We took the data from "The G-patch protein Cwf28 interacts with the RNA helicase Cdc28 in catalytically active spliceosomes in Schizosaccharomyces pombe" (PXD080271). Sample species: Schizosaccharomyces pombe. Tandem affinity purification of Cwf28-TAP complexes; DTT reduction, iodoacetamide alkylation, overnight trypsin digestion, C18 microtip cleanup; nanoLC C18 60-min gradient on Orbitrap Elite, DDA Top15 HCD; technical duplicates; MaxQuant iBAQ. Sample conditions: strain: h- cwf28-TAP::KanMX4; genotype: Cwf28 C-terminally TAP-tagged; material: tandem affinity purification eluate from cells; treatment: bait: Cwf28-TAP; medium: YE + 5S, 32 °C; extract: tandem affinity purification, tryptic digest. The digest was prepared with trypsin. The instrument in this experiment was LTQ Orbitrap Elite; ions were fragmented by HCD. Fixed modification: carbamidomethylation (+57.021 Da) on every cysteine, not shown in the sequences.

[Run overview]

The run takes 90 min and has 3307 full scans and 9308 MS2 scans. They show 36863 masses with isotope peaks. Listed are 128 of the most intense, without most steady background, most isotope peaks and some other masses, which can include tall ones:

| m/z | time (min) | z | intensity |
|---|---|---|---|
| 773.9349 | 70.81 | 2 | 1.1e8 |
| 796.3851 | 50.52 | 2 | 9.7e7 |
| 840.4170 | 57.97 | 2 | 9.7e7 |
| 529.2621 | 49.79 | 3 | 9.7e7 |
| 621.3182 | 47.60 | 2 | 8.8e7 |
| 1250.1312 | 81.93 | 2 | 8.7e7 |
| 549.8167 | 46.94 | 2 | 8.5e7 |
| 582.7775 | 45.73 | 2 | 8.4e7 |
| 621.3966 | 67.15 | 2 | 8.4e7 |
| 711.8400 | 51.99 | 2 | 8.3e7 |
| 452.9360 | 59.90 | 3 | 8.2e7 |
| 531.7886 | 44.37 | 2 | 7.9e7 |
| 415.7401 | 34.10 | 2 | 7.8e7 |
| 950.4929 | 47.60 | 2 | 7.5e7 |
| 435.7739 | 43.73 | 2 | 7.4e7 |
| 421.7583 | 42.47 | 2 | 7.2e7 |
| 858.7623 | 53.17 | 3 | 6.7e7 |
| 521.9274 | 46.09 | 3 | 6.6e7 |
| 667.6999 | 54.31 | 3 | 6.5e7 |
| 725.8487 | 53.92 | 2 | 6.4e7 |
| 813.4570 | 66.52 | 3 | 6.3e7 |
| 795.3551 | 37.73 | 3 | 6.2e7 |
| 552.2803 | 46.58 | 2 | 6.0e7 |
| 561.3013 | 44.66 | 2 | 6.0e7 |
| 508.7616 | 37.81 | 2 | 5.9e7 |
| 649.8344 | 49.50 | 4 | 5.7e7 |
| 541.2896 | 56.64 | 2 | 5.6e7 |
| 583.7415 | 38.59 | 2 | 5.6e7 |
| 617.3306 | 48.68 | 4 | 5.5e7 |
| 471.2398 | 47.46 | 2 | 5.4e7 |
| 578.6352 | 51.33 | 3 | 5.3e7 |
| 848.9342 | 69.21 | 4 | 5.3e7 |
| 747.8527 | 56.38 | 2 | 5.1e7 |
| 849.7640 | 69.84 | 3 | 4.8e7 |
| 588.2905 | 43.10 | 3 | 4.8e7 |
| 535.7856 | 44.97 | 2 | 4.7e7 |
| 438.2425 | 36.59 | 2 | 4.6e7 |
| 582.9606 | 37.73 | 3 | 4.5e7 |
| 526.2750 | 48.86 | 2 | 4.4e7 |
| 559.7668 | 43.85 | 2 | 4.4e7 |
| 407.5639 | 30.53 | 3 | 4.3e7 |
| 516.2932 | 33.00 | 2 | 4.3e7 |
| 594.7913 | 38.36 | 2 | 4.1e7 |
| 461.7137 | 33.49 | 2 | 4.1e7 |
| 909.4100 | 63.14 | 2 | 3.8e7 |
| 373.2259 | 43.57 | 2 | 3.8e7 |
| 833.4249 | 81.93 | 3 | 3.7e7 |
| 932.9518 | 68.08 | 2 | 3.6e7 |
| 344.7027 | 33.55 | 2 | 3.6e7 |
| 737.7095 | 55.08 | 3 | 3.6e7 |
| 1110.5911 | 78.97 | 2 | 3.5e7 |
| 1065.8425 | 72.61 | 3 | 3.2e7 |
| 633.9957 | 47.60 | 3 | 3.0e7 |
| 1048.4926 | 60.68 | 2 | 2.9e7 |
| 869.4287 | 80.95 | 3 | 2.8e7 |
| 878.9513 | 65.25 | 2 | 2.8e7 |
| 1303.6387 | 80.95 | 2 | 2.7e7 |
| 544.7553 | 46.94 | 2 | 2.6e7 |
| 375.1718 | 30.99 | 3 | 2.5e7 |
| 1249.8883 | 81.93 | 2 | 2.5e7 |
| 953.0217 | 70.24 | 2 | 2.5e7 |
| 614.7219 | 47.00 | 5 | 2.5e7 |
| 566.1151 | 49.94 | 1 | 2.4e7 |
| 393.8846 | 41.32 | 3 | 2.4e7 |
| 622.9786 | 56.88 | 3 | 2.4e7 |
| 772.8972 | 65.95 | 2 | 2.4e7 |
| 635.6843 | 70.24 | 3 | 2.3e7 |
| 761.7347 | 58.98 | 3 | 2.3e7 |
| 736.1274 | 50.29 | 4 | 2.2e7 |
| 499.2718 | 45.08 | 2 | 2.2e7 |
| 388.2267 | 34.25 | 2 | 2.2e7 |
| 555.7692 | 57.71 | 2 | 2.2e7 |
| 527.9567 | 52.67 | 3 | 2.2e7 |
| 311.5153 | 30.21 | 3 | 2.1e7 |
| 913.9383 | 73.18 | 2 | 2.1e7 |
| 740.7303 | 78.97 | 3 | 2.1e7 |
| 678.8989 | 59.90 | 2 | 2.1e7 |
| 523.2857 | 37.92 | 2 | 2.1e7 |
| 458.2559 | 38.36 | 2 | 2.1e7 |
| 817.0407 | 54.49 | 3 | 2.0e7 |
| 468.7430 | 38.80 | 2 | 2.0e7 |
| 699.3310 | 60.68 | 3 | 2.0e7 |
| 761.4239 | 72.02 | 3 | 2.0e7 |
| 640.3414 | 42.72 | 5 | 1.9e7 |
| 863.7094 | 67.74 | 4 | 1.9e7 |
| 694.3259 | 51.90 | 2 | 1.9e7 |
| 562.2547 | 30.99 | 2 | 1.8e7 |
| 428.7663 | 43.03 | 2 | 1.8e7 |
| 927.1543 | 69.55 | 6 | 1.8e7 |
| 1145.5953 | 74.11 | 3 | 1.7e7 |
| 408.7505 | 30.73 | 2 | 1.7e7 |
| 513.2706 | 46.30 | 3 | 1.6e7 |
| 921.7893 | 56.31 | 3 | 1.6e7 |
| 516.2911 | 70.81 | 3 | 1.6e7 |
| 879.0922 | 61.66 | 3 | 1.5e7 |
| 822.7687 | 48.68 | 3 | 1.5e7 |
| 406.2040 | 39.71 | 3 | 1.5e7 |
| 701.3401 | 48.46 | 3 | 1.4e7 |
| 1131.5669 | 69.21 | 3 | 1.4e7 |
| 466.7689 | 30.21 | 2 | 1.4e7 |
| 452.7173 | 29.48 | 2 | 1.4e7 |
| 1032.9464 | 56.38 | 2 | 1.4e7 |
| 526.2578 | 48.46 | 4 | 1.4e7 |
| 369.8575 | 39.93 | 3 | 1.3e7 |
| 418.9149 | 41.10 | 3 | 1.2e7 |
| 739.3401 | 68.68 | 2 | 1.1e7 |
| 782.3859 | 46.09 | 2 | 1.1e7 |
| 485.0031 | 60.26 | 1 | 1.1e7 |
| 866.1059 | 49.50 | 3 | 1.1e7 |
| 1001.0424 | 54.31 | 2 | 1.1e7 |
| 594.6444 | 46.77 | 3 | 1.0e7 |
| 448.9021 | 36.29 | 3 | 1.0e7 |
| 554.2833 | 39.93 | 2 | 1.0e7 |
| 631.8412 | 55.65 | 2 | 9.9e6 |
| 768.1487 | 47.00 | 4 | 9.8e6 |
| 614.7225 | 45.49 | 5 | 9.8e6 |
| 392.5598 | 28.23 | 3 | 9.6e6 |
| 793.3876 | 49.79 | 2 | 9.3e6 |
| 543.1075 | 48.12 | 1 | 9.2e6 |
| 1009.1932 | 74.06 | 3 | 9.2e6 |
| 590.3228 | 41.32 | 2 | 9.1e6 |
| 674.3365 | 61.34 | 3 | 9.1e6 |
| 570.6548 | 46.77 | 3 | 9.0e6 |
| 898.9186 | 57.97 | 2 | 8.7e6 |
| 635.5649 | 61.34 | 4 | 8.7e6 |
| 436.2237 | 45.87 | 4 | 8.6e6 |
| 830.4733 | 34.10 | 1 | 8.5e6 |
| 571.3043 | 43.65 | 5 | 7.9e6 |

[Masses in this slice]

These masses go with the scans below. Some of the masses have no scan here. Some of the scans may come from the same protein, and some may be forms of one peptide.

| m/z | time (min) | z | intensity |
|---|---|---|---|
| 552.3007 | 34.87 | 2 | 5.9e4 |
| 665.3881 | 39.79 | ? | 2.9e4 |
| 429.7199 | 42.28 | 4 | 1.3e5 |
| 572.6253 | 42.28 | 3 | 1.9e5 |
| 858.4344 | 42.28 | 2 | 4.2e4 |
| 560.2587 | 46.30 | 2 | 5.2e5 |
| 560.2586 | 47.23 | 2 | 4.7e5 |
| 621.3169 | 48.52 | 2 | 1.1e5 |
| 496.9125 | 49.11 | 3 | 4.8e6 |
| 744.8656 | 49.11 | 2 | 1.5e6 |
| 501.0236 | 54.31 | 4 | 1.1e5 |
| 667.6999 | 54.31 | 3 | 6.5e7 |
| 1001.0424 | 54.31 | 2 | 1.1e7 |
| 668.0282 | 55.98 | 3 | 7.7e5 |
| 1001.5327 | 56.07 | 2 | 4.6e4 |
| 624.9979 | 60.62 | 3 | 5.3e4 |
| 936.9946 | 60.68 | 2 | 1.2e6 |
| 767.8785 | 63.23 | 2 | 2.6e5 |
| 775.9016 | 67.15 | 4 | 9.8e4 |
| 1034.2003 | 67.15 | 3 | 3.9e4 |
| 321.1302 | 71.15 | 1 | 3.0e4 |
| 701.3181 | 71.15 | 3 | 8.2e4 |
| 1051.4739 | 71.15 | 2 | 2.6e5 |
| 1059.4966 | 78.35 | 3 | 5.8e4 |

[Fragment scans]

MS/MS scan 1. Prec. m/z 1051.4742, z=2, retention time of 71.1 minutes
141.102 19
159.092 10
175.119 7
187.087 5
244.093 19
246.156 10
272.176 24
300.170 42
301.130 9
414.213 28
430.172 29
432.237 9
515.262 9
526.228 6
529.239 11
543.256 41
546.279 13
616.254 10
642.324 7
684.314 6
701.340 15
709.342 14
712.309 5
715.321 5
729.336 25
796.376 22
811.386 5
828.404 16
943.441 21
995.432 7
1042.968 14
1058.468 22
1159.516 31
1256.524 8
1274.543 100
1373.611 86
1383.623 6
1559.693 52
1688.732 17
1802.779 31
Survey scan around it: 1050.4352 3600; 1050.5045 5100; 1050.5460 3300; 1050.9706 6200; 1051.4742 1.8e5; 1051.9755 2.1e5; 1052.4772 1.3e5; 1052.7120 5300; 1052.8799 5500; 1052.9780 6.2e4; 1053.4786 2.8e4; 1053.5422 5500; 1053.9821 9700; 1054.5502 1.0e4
Peptide: IWNEWVDTDFSYNWAR
Confidence: near certain, 99%
Peak annotations:
mz,ion
175.12,y1
246.16,y2
432.24,y3
546.28,y4
709.34,y5
796.38,y6
1058.47,y8
1274.54,y10
1373.61,y11
1559.69,y12
1688.73,y13
1802.78,y14
300.17,b2
414.21,b3
543.26,b4
729.34,b5
828.40,b6
1256.52,y10-H2O
526.23,b4-NH3
712.31,b5-NH3
272.18,a2
515.26,a4
701.34,a5
1042.97,p-NH3²⁺
244.09,internal-NE
301.13,internal-WN
430.17,internal-WNE
529.24,internal-NEWV
616.25,internal-WNEW
159.09,immonium W

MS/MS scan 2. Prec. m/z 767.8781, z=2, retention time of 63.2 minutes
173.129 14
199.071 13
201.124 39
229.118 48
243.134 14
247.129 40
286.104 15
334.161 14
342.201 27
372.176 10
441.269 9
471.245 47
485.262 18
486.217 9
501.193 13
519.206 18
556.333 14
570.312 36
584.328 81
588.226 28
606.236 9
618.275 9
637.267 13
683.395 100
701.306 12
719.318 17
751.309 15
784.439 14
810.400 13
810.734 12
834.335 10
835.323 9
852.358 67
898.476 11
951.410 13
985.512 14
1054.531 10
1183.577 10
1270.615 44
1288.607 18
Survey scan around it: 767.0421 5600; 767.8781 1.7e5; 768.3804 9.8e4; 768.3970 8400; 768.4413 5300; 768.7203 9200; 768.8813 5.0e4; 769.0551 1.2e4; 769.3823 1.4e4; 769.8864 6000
Peptide: VEIELVTNSSESLD
Confidence: near certain, 99%
Peak annotations:
mz,ion
247.13,y2
334.16,y3
637.27,y6
751.31,y7
852.36,y8
229.12,b2
342.20,b3
471.25,b4
584.33,b5
683.40,b6
784.44,b7
985.51,b9
835.32,y8-NH3
1054.53,b10-H2O
1183.58,b11-H2O
1270.62,b12-H2O
201.12,a2
556.33,a5
243.13,internal-EI
372.18,internal-EIE
485.26,internal-EIEL

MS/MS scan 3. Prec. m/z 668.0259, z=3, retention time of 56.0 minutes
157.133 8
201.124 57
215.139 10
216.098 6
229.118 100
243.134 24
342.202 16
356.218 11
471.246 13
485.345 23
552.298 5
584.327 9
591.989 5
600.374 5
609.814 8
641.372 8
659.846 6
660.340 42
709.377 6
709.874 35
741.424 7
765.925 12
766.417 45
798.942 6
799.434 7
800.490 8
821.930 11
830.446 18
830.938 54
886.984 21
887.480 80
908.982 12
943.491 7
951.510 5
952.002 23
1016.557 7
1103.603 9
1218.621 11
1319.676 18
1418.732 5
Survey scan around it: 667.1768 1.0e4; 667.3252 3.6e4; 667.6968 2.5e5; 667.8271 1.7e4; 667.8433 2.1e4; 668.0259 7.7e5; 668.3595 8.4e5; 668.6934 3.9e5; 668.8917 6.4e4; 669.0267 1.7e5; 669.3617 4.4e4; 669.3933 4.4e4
Against scan 2, the neutral mass is about 467.31 Da heavier. Shared peaks include that scan's b2, b3, b4 and b5. Moved by the same mass: that scan's y7 to 1218.62 (y11 here), y8 to 1319.68 (y12 here).
Peptide: VEIELVTN[Deamidated]SSESLDPIKK
Confidence: near certain, 99%
Peak annotations:
mz,ion
485.35,y4
600.37,y5
800.49,y7
1016.56,y9
1103.60,y10
552.30,y10²⁺
1218.62,y11
609.81,y11²⁺
1319.68,y12
660.34,y12²⁺
1418.73,y13
709.87,y13²⁺
766.42,y14²⁺
830.94,y15²⁺
887.48,y16²⁺
591.99,y16³⁺
952.00,y17²⁺
229.12,b2
342.20,b3
471.25,b4
584.33,b5
821.93,y15-H2O²⁺
943.49,y17-NH3²⁺
201.12,a2
215.14,internal-EI-CO
243.13,internal-EI
356.22,internal-IEL

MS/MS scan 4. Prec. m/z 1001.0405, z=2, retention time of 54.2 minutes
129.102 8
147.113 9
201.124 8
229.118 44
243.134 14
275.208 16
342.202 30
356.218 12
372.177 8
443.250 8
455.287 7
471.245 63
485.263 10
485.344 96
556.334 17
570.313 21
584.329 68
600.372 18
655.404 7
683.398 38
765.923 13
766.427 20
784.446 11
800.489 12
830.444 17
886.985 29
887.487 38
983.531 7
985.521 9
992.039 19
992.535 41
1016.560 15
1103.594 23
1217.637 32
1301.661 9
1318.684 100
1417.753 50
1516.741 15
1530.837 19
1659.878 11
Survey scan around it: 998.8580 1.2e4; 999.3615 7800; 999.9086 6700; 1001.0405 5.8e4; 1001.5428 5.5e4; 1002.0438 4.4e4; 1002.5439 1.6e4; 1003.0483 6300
Against scan 3, the neutral mass is about 0.99 Da lighter. The peaks in common include that scan's b3, b4, b5, y4, y5, y7, y9 and y10. Moved by the same mass, divided by the ion's charge: scan 3's y11 to 1217.64, y12 to 1318.68, y13 to 1417.75, y14²⁺ to 765.92, y15²⁺ to 830.44.
Peptide: VEIELVTNSSESLDPIKK
Confidence: near certain, 99%
Peak annotations:
mz,ion
147.11,y1
275.21,y2
485.34,y4
600.37,y5
800.49,y7
1016.56,y9
1103.59,y10
1217.64,y11
1318.68,y12
1417.75,y13
1530.84,y14
765.92,y14²⁺
1659.88,y15
830.44,y15²⁺
886.99,y16²⁺
229.12,b2
342.20,b3
471.25,b4
584.33,b5
683.40,b6
784.45,b7
985.52,b9
1516.74,b14
129.10,y1-H2O
1301.66,y12-NH3
766.43,b7-H2O
201.12,a2
443.25,a4
556.33,a5
655.40,a6
992.04,p-H2O²⁺
992.54,p-NH3²⁺
243.13,internal-EI
356.22,internal-IEL
372.18,internal-EIE
455.29,internal-IELV
485.26,internal-EIEL
887.49,y16²⁺ iso1

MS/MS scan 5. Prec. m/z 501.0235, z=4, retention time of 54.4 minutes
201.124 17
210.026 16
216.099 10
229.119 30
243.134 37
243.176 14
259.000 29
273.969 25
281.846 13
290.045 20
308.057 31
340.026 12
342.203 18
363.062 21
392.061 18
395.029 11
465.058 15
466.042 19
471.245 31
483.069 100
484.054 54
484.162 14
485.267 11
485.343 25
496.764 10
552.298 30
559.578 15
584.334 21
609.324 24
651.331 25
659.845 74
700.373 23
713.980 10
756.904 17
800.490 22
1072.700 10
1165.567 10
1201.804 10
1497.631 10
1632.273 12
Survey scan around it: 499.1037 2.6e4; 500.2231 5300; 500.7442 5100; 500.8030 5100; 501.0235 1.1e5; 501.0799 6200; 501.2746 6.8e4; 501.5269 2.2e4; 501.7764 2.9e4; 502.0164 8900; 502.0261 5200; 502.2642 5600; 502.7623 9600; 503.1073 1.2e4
The same neutral mass as scan 4, in a different charge state and at about the same time. Shared peaks include that scan's b2, b3, b4, b5, y4 and y7.
Peptide: VEIELVTNSSESLDPIKK
Confidence: near certain, 99%
Peak annotations:
mz,ion
485.34,y4
243.18,y4²⁺
800.49,y7
552.30,y10²⁺
609.32,y11²⁺
659.85,y12²⁺
229.12,b2
342.20,b3
471.25,b4
584.33,b5
651.33,y12-NH3²⁺
700.37,y13-H2O²⁺
201.12,a2
496.76,p-NH3⁴⁺
216.10,internal-TN
243.13,internal-EI

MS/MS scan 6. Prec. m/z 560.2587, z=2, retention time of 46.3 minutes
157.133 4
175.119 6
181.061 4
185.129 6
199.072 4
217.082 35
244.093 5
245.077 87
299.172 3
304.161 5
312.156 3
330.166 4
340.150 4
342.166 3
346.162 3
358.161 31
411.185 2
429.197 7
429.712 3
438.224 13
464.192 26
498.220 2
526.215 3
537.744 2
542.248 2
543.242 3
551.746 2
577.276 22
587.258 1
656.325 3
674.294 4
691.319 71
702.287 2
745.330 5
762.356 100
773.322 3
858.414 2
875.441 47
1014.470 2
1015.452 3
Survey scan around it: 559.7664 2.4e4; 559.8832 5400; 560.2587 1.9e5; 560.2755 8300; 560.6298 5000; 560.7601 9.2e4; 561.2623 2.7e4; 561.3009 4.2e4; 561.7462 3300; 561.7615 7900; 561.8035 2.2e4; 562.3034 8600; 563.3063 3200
Peptide: DQ[Deamidated]LANLCER
Confidence: near certain, 98%
Peak annotations:
mz,ion
175.12,y1
304.16,y2
464.19,y3
577.28,y4
691.32,y5
346.16,y5²⁺
762.36,y6
875.44,y7
438.22,y7²⁺
245.08,b2
358.16,b3
429.20,b4
543.24,b5
656.33,b6
674.29,y5-NH3
745.33,y6-NH3
858.41,y7-NH3
429.71,y7-NH3²⁺
340.15,b3-H2O
411.19,b4-H2O
526.22,b5-NH3
217.08,a2
330.17,a3
551.75,p-NH3²⁺
157.13,internal-LA-CO
185.13,internal-LA
299.17,internal-LAN

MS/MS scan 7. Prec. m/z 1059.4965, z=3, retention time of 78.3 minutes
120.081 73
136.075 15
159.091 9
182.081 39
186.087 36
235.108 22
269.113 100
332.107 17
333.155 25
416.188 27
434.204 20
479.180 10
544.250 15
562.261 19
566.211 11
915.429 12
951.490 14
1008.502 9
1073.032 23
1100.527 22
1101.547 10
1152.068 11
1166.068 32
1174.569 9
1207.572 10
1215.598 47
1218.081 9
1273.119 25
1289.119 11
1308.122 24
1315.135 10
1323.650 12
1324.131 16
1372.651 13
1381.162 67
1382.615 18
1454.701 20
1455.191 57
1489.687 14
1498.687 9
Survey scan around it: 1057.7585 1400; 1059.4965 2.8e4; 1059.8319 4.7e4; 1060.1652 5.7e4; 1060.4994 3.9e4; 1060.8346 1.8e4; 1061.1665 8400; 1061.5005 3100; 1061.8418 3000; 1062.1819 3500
Peptide: ANFTQPGGDHLTLLHIWNEWVDTDFSY
Confidence: near certain, 99%
Peak annotations:
mz,ion
182.08,y1
269.11,y2
416.19,y3
1308.12,y22²⁺
186.09,b2
333.16,b3
434.20,b4
562.26,b5
951.49,b17²⁺
1008.50,b18²⁺
1073.03,b19²⁺
1166.07,b20²⁺
1215.60,b21²⁺
1273.12,b22²⁺
1323.65,b23²⁺
1381.16,b24²⁺
1454.70,b25²⁺
544.25,b5-H2O
1315.14,b23-NH3²⁺
1372.65,b24-NH3²⁺
1489.69,b26-NH3²⁺
235.11,internal-FS
332.11,internal-DTD
479.18,internal-DTDF
120.08,immonium F
136.08,immonium Y
159.09,immonium W
1455.19,b25²⁺ iso1

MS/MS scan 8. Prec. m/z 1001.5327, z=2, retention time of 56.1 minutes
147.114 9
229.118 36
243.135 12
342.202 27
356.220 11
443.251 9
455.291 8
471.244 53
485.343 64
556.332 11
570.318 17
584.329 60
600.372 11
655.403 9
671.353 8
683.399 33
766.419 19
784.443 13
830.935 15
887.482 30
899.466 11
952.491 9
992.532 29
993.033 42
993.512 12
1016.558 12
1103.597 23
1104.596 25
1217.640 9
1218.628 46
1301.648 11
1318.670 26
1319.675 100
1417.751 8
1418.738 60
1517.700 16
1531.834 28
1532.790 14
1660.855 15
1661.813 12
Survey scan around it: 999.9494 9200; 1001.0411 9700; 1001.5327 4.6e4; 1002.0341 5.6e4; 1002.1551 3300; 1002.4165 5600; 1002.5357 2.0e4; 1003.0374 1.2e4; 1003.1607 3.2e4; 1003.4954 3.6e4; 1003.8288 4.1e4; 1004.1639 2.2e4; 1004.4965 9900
The same neutral mass as scan 3, at another charge and at about the same time. The peaks in common include scan 3's y9, y10, y11, y12, y13, y14²⁺, y15²⁺ and y16²⁺.
Peptide: VEIELVTN[Deamidated]SSESLDPIKK
Confidence: near certain, 98%
Peak annotations:
mz,ion
147.11,y1
485.34,y4
600.37,y5
1016.56,y9
1103.60,y10
1218.63,y11
1319.68,y12
1418.74,y13
1531.83,y14
766.42,y14²⁺
1660.86,y15
830.94,y15²⁺
887.48,y16²⁺
229.12,b2
342.20,b3
471.24,b4
584.33,b5
683.40,b6
784.44,b7
899.47,b8
1517.70,b14
1301.65,y12-H2O
443.25,a4
556.33,a5
655.40,a6
992.53,p-H2O²⁺
993.03,p-NH3²⁺
243.14,internal-EI
356.22,internal-IEL
1104.60,y10 iso1

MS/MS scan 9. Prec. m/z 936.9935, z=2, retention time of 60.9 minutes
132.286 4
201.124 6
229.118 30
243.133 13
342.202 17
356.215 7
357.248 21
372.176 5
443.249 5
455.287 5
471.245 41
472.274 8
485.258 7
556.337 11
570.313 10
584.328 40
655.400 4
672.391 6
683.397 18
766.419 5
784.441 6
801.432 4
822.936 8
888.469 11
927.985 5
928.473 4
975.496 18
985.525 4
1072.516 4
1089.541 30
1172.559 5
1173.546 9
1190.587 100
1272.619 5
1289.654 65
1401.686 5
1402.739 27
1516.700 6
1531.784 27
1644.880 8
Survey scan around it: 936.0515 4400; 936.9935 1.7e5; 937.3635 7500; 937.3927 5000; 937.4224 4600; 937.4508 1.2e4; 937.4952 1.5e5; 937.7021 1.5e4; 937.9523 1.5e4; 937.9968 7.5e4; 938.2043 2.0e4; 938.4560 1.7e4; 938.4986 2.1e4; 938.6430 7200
Compared with scan 5, the neutral mass is about 128.09 Da lighter. Recurring here: scan 5's b2, b3, b4 and b5. Moved by the same mass: that scan's y4 to 357.25 (y3 here), y7 to 672.39 (y6 here).
Peptide: VEIELVTNSSESLDPIK
Confidence: near certain, 99%
Peak annotations:
mz,ion
357.25,y3
472.27,y4
672.39,y6
801.43,y7
888.47,y8
975.50,y9
1089.54,y10
1190.59,y11
1289.65,y12
1402.74,y13
1531.78,y14
1644.88,y15
822.94,y15²⁺
229.12,b2
342.20,b3
471.25,b4
584.33,b5
683.40,b6
784.44,b7
985.53,b9
1072.52,y10-NH3
1272.62,y12-NH3
201.12,a2
443.25,a4
556.34,a5
655.40,a6
927.99,p-H2O²⁺
928.47,p-NH3²⁺
243.13,internal-EI
356.22,internal-IEL
372.18,internal-EIE
455.29,internal-IELV
485.26,internal-EIEL

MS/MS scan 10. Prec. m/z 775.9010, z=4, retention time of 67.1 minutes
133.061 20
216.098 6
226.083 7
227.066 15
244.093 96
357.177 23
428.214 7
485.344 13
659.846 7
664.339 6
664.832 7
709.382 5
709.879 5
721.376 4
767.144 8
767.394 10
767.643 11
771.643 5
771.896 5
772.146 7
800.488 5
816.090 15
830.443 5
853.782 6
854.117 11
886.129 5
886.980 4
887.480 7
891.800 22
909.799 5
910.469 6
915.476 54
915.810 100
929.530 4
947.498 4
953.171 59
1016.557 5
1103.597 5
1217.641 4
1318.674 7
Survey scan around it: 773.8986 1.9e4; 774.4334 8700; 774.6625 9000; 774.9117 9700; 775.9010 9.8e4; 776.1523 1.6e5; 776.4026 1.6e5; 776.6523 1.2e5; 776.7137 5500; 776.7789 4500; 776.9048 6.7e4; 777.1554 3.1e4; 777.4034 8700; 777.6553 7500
Against scan 4, this peptide measures about 1099.51 Da heavier. Shared peaks include that scan's y4, y7, y9, y10, y11, y12, y15²⁺ and y16²⁺.
Peptide: DQLANLCERVEIELVTNSSESLDPIKK
Confidence: near certain, 99%
Peak annotations:
mz,ion
485.34,y4
800.49,y7
929.53,y8
1016.56,y9
1103.60,y10
1217.64,y11
1318.67,y12
659.85,y12²⁺
709.38,y13²⁺
830.44,y15²⁺
886.98,y16²⁺
816.09,y21³⁺
853.78,y22³⁺
891.80,y23³⁺
915.48,y24³⁺
953.17,y25³⁺
244.09,b2
357.18,b3
428.21,b4
226.08,b2-H2O
227.07,b2-NH3
216.10,a2
771.64,p-NH3⁴⁺
709.88,y13²⁺ iso1
771.90,p-NH3⁴⁺ iso1
772.15,p-NH3⁴⁺ iso2
854.12,y22³⁺ iso1
887.48,y16²⁺ iso1
915.81,y24³⁺ iso1

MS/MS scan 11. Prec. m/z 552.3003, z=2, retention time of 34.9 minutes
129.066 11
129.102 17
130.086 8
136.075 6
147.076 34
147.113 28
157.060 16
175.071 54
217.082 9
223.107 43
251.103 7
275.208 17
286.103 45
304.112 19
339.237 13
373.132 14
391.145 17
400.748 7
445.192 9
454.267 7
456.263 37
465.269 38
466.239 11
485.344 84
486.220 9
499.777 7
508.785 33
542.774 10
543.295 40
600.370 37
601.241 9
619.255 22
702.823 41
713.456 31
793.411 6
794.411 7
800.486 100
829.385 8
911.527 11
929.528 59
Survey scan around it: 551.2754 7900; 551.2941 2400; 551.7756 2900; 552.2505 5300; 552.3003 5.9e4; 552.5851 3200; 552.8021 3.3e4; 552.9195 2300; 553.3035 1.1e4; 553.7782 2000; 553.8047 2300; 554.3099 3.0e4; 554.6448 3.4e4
Compared with scan 4, this peptide measures about 897.48 Da lighter. The peaks in common include scan 4's y1, y2, y4, y5 and y7. Shifted by that mass: that scan's b14 to 619.26 (b6 here).
Peptide: SSESLDPIKK
Confidence: near certain, 99%
Peak annotations:
mz,ion
147.11,y1
275.21,y2
485.34,y4
600.37,y5
713.46,y6
800.49,y7
400.75,y7²⁺
929.53,y8
465.27,y8²⁺
508.79,y9²⁺
175.07,b2
304.11,b3
391.15,b4
619.26,b6
829.39,b8
129.10,y1-H2O
130.09,y1-NH3
911.53,y8-H2O
456.26,y8-H2O²⁺
499.78,y9-H2O²⁺
157.06,b2-H2O
286.10,b3-H2O
373.13,b4-H2O
486.22,b5-H2O
601.24,b6-H2O
147.08,a2
543.30,p-H2O²⁺
217.08,internal-SE
339.24,internal-PIK
445.19,internal-ESLD
454.27,internal-DPIK

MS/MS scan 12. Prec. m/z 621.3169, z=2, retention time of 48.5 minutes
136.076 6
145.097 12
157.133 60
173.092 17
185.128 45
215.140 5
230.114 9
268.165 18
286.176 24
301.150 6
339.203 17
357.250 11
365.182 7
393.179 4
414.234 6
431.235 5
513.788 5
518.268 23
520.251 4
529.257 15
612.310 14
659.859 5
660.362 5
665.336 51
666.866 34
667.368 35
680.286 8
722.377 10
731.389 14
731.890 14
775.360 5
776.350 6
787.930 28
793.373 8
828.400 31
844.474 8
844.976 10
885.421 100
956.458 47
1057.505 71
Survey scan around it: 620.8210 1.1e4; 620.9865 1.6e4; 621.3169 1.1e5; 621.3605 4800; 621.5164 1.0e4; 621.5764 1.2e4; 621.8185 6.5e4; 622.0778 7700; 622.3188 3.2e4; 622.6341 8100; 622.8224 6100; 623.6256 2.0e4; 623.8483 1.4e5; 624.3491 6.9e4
Peptide: AITAGYFSNAAR
Confidence: near certain, 99%
Peak annotations:
mz,ion
431.24,y4
518.27,y5
665.34,y6
828.40,y7
885.42,y8
956.46,y9
1057.51,y10
529.26,y10²⁺
185.13,b2
286.18,b3
414.23,b5
520.25,y10-H2O²⁺
268.17,b3-H2O
339.20,b4-H2O
157.13,a2
612.31,p-H2O²⁺
145.10,internal-TA-CO
173.09,internal-TA
215.14,internal-IT
230.11,internal-TAG
393.18,internal-TAGY
136.08,immonium Y

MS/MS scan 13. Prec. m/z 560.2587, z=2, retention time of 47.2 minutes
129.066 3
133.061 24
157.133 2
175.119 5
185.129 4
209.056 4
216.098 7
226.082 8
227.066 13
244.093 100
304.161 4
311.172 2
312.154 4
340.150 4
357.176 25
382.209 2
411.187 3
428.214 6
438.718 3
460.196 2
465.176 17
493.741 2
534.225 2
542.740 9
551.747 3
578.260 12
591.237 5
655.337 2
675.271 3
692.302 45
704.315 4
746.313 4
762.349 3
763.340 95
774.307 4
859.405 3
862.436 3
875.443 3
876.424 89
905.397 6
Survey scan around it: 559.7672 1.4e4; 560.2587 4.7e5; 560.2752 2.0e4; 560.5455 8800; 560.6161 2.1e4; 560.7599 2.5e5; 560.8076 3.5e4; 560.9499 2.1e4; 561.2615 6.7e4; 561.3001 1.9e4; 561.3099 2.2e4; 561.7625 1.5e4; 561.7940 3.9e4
Peptide: none found

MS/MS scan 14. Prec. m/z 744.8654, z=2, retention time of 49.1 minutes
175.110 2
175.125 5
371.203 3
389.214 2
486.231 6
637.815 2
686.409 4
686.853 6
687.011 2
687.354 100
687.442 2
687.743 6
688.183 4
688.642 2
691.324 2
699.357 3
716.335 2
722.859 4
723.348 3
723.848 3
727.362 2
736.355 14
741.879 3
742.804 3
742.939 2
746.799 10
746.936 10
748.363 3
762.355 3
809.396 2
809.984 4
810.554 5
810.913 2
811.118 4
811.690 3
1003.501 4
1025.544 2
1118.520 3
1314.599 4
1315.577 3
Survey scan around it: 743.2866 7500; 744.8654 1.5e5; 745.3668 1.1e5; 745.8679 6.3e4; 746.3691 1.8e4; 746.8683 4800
Relative to scan 6, this peptide measures about 369.21 Da heavier. Recurring here: that scan's y5 and y6. Moved by the same mass: scan 6's b3 to 727.36 (b6 here), b6 to 1025.54 (b9 here).
Peptide: DVRDQLANLCER
Confidence: near certain, 99%
Peak annotations:
mz,ion
691.32,y5
762.36,y6
1003.50,y8
1118.52,y9
637.82,y10²⁺
687.35,y11²⁺
371.20,b3
486.23,b4
727.36,b6
1025.54,b9
1314.60,b11
736.36,p-NH3²⁺

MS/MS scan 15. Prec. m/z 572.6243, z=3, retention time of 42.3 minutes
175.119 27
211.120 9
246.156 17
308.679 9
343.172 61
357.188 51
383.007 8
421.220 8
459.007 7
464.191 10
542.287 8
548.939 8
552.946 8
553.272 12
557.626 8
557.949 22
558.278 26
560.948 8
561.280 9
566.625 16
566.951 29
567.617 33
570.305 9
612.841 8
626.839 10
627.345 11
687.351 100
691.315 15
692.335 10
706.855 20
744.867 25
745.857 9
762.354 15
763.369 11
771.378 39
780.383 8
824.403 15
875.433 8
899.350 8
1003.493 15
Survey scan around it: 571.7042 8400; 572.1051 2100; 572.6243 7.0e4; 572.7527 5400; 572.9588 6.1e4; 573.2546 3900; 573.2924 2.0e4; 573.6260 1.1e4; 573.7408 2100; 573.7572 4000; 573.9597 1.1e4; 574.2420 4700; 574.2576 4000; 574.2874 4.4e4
Against scan 14, this peptide measures about 227.13 Da heavier. Recurring here: that scan's y5, y6, y8 and y11²⁺.
Peptide: ARDVRDQLANLCER
Confidence: near certain, 99%
Peak annotations:
mz,ion
175.12,y1
464.19,y3
691.32,y5
762.35,y6
875.43,y7
1003.49,y8
687.35,y11²⁺
744.87,y12²⁺
343.17,b3
357.19,b6²⁺
421.22,b7²⁺
570.31,b10²⁺
626.84,b11²⁺
706.86,b12²⁺
771.38,b13²⁺
211.12,b2-NH3
824.40,b7-NH3
566.63,p-H2O³⁺
566.95,p-NH3³⁺
627.35,b11²⁺ iso1

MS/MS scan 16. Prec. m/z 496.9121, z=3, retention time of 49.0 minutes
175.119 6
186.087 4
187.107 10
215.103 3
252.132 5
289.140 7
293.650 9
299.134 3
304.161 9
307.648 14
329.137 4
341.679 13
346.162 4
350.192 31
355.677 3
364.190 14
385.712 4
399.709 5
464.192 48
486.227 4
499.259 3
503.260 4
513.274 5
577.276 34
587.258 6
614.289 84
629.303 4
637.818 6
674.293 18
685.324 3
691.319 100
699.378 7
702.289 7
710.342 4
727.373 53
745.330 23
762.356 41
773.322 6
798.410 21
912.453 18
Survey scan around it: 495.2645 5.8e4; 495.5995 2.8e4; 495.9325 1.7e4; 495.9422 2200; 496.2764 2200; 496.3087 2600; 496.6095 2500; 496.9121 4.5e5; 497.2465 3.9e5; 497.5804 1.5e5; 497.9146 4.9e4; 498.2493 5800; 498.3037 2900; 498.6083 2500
The same neutral mass as scan 14, in a different charge state and at about the same time. The peaks in common include scan 14's b4, b6, y5, y6 and y10²⁺.
Peptide: DVRDQLANLCER
Confidence: near certain, 99%
Peak annotations:
mz,ion
175.12,y1
304.16,y2
464.19,y3
577.28,y4
289.14,y4²⁺
691.32,y5
346.16,y5²⁺
762.36,y6
637.82,y10²⁺
215.10,b2
486.23,b4
614.29,b5
307.65,b5²⁺
727.37,b6
364.19,b6²⁺
798.41,b7
399.71,b7²⁺
912.45,b8
513.27,b9²⁺
674.29,y5-NH3
745.33,y6-NH3
629.30,y10-NH3²⁺
299.13,b5-NH3²⁺
710.34,b6-NH3
355.68,b6-NH3²⁺
187.11,a2
699.38,a6
186.09,internal-AN
499.26,internal-VRDQ

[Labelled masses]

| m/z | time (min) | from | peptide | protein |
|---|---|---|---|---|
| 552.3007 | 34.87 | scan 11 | SSESLDPIKK | cdc28 |
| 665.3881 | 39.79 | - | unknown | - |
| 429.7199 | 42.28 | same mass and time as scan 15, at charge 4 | ARDVRDQLANLCER | cdc28 |
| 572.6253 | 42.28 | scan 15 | ARDVRDQLANLCER | cdc28 |
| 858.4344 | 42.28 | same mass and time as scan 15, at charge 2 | ARDVRDQLANLCER | cdc28 |
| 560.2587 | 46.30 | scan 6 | DQ[Deamidated]LANLCER | cdc28 |
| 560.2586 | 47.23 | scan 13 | unknown | - |
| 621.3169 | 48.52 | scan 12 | AITAGYFSNAAR | cdc28 |
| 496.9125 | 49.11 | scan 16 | DVRDQLANLCER | cdc28 |
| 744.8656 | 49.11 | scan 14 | DVRDQLANLCER | cdc28 |
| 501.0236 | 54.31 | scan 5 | VEIELVTNSSESLDPIKK | cdc28 |
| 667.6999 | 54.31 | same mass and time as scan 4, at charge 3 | VEIELVTNSSESLDPIKK | cdc28 |
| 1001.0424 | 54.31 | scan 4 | VEIELVTNSSESLDPIKK | cdc28 |
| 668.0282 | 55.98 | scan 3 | VEIELVTN[Deamidated]SSESLDPIKK | cdc28 |
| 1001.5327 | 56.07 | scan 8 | VEIELVTN[Deamidated]SSESLDPIKK | cdc28 |
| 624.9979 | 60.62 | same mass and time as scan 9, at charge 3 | VEIELVTNSSESLDPIK | cdc28 |
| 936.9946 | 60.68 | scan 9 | VEIELVTNSSESLDPIK | cdc28 |
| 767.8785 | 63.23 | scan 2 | VEIELVTNSSESLD | cdc28 |
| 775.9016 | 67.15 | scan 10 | DQLANLCERVEIELVTNSSESLDPIKK | cdc28 |
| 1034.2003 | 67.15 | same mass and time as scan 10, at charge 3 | DQLANLCERVEIELVTNSSESLDPIKK | cdc28 |
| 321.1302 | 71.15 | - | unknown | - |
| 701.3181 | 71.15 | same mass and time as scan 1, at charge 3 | IWNEWVDTDFSYNWAR | cdc28 |
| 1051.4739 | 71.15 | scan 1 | IWNEWVDTDFSYNWAR | cdc28 |
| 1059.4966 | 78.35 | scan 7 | ANFTQPGGDHLTLLHIWNEWVDTDFSY | cdc28 |

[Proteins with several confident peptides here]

- Scans 1, 2, 3, 4, 5, 6, 7, 8, 9, 10, 11, 12, 14, 15 and 16: 11 peptides of Pre-mRNA-splicing factor ATP-dependent RNA helicase-like protein cdc28 (cdc28, Q10752). These scans cover residues 888-918 and 930-973 of its 1055 residues.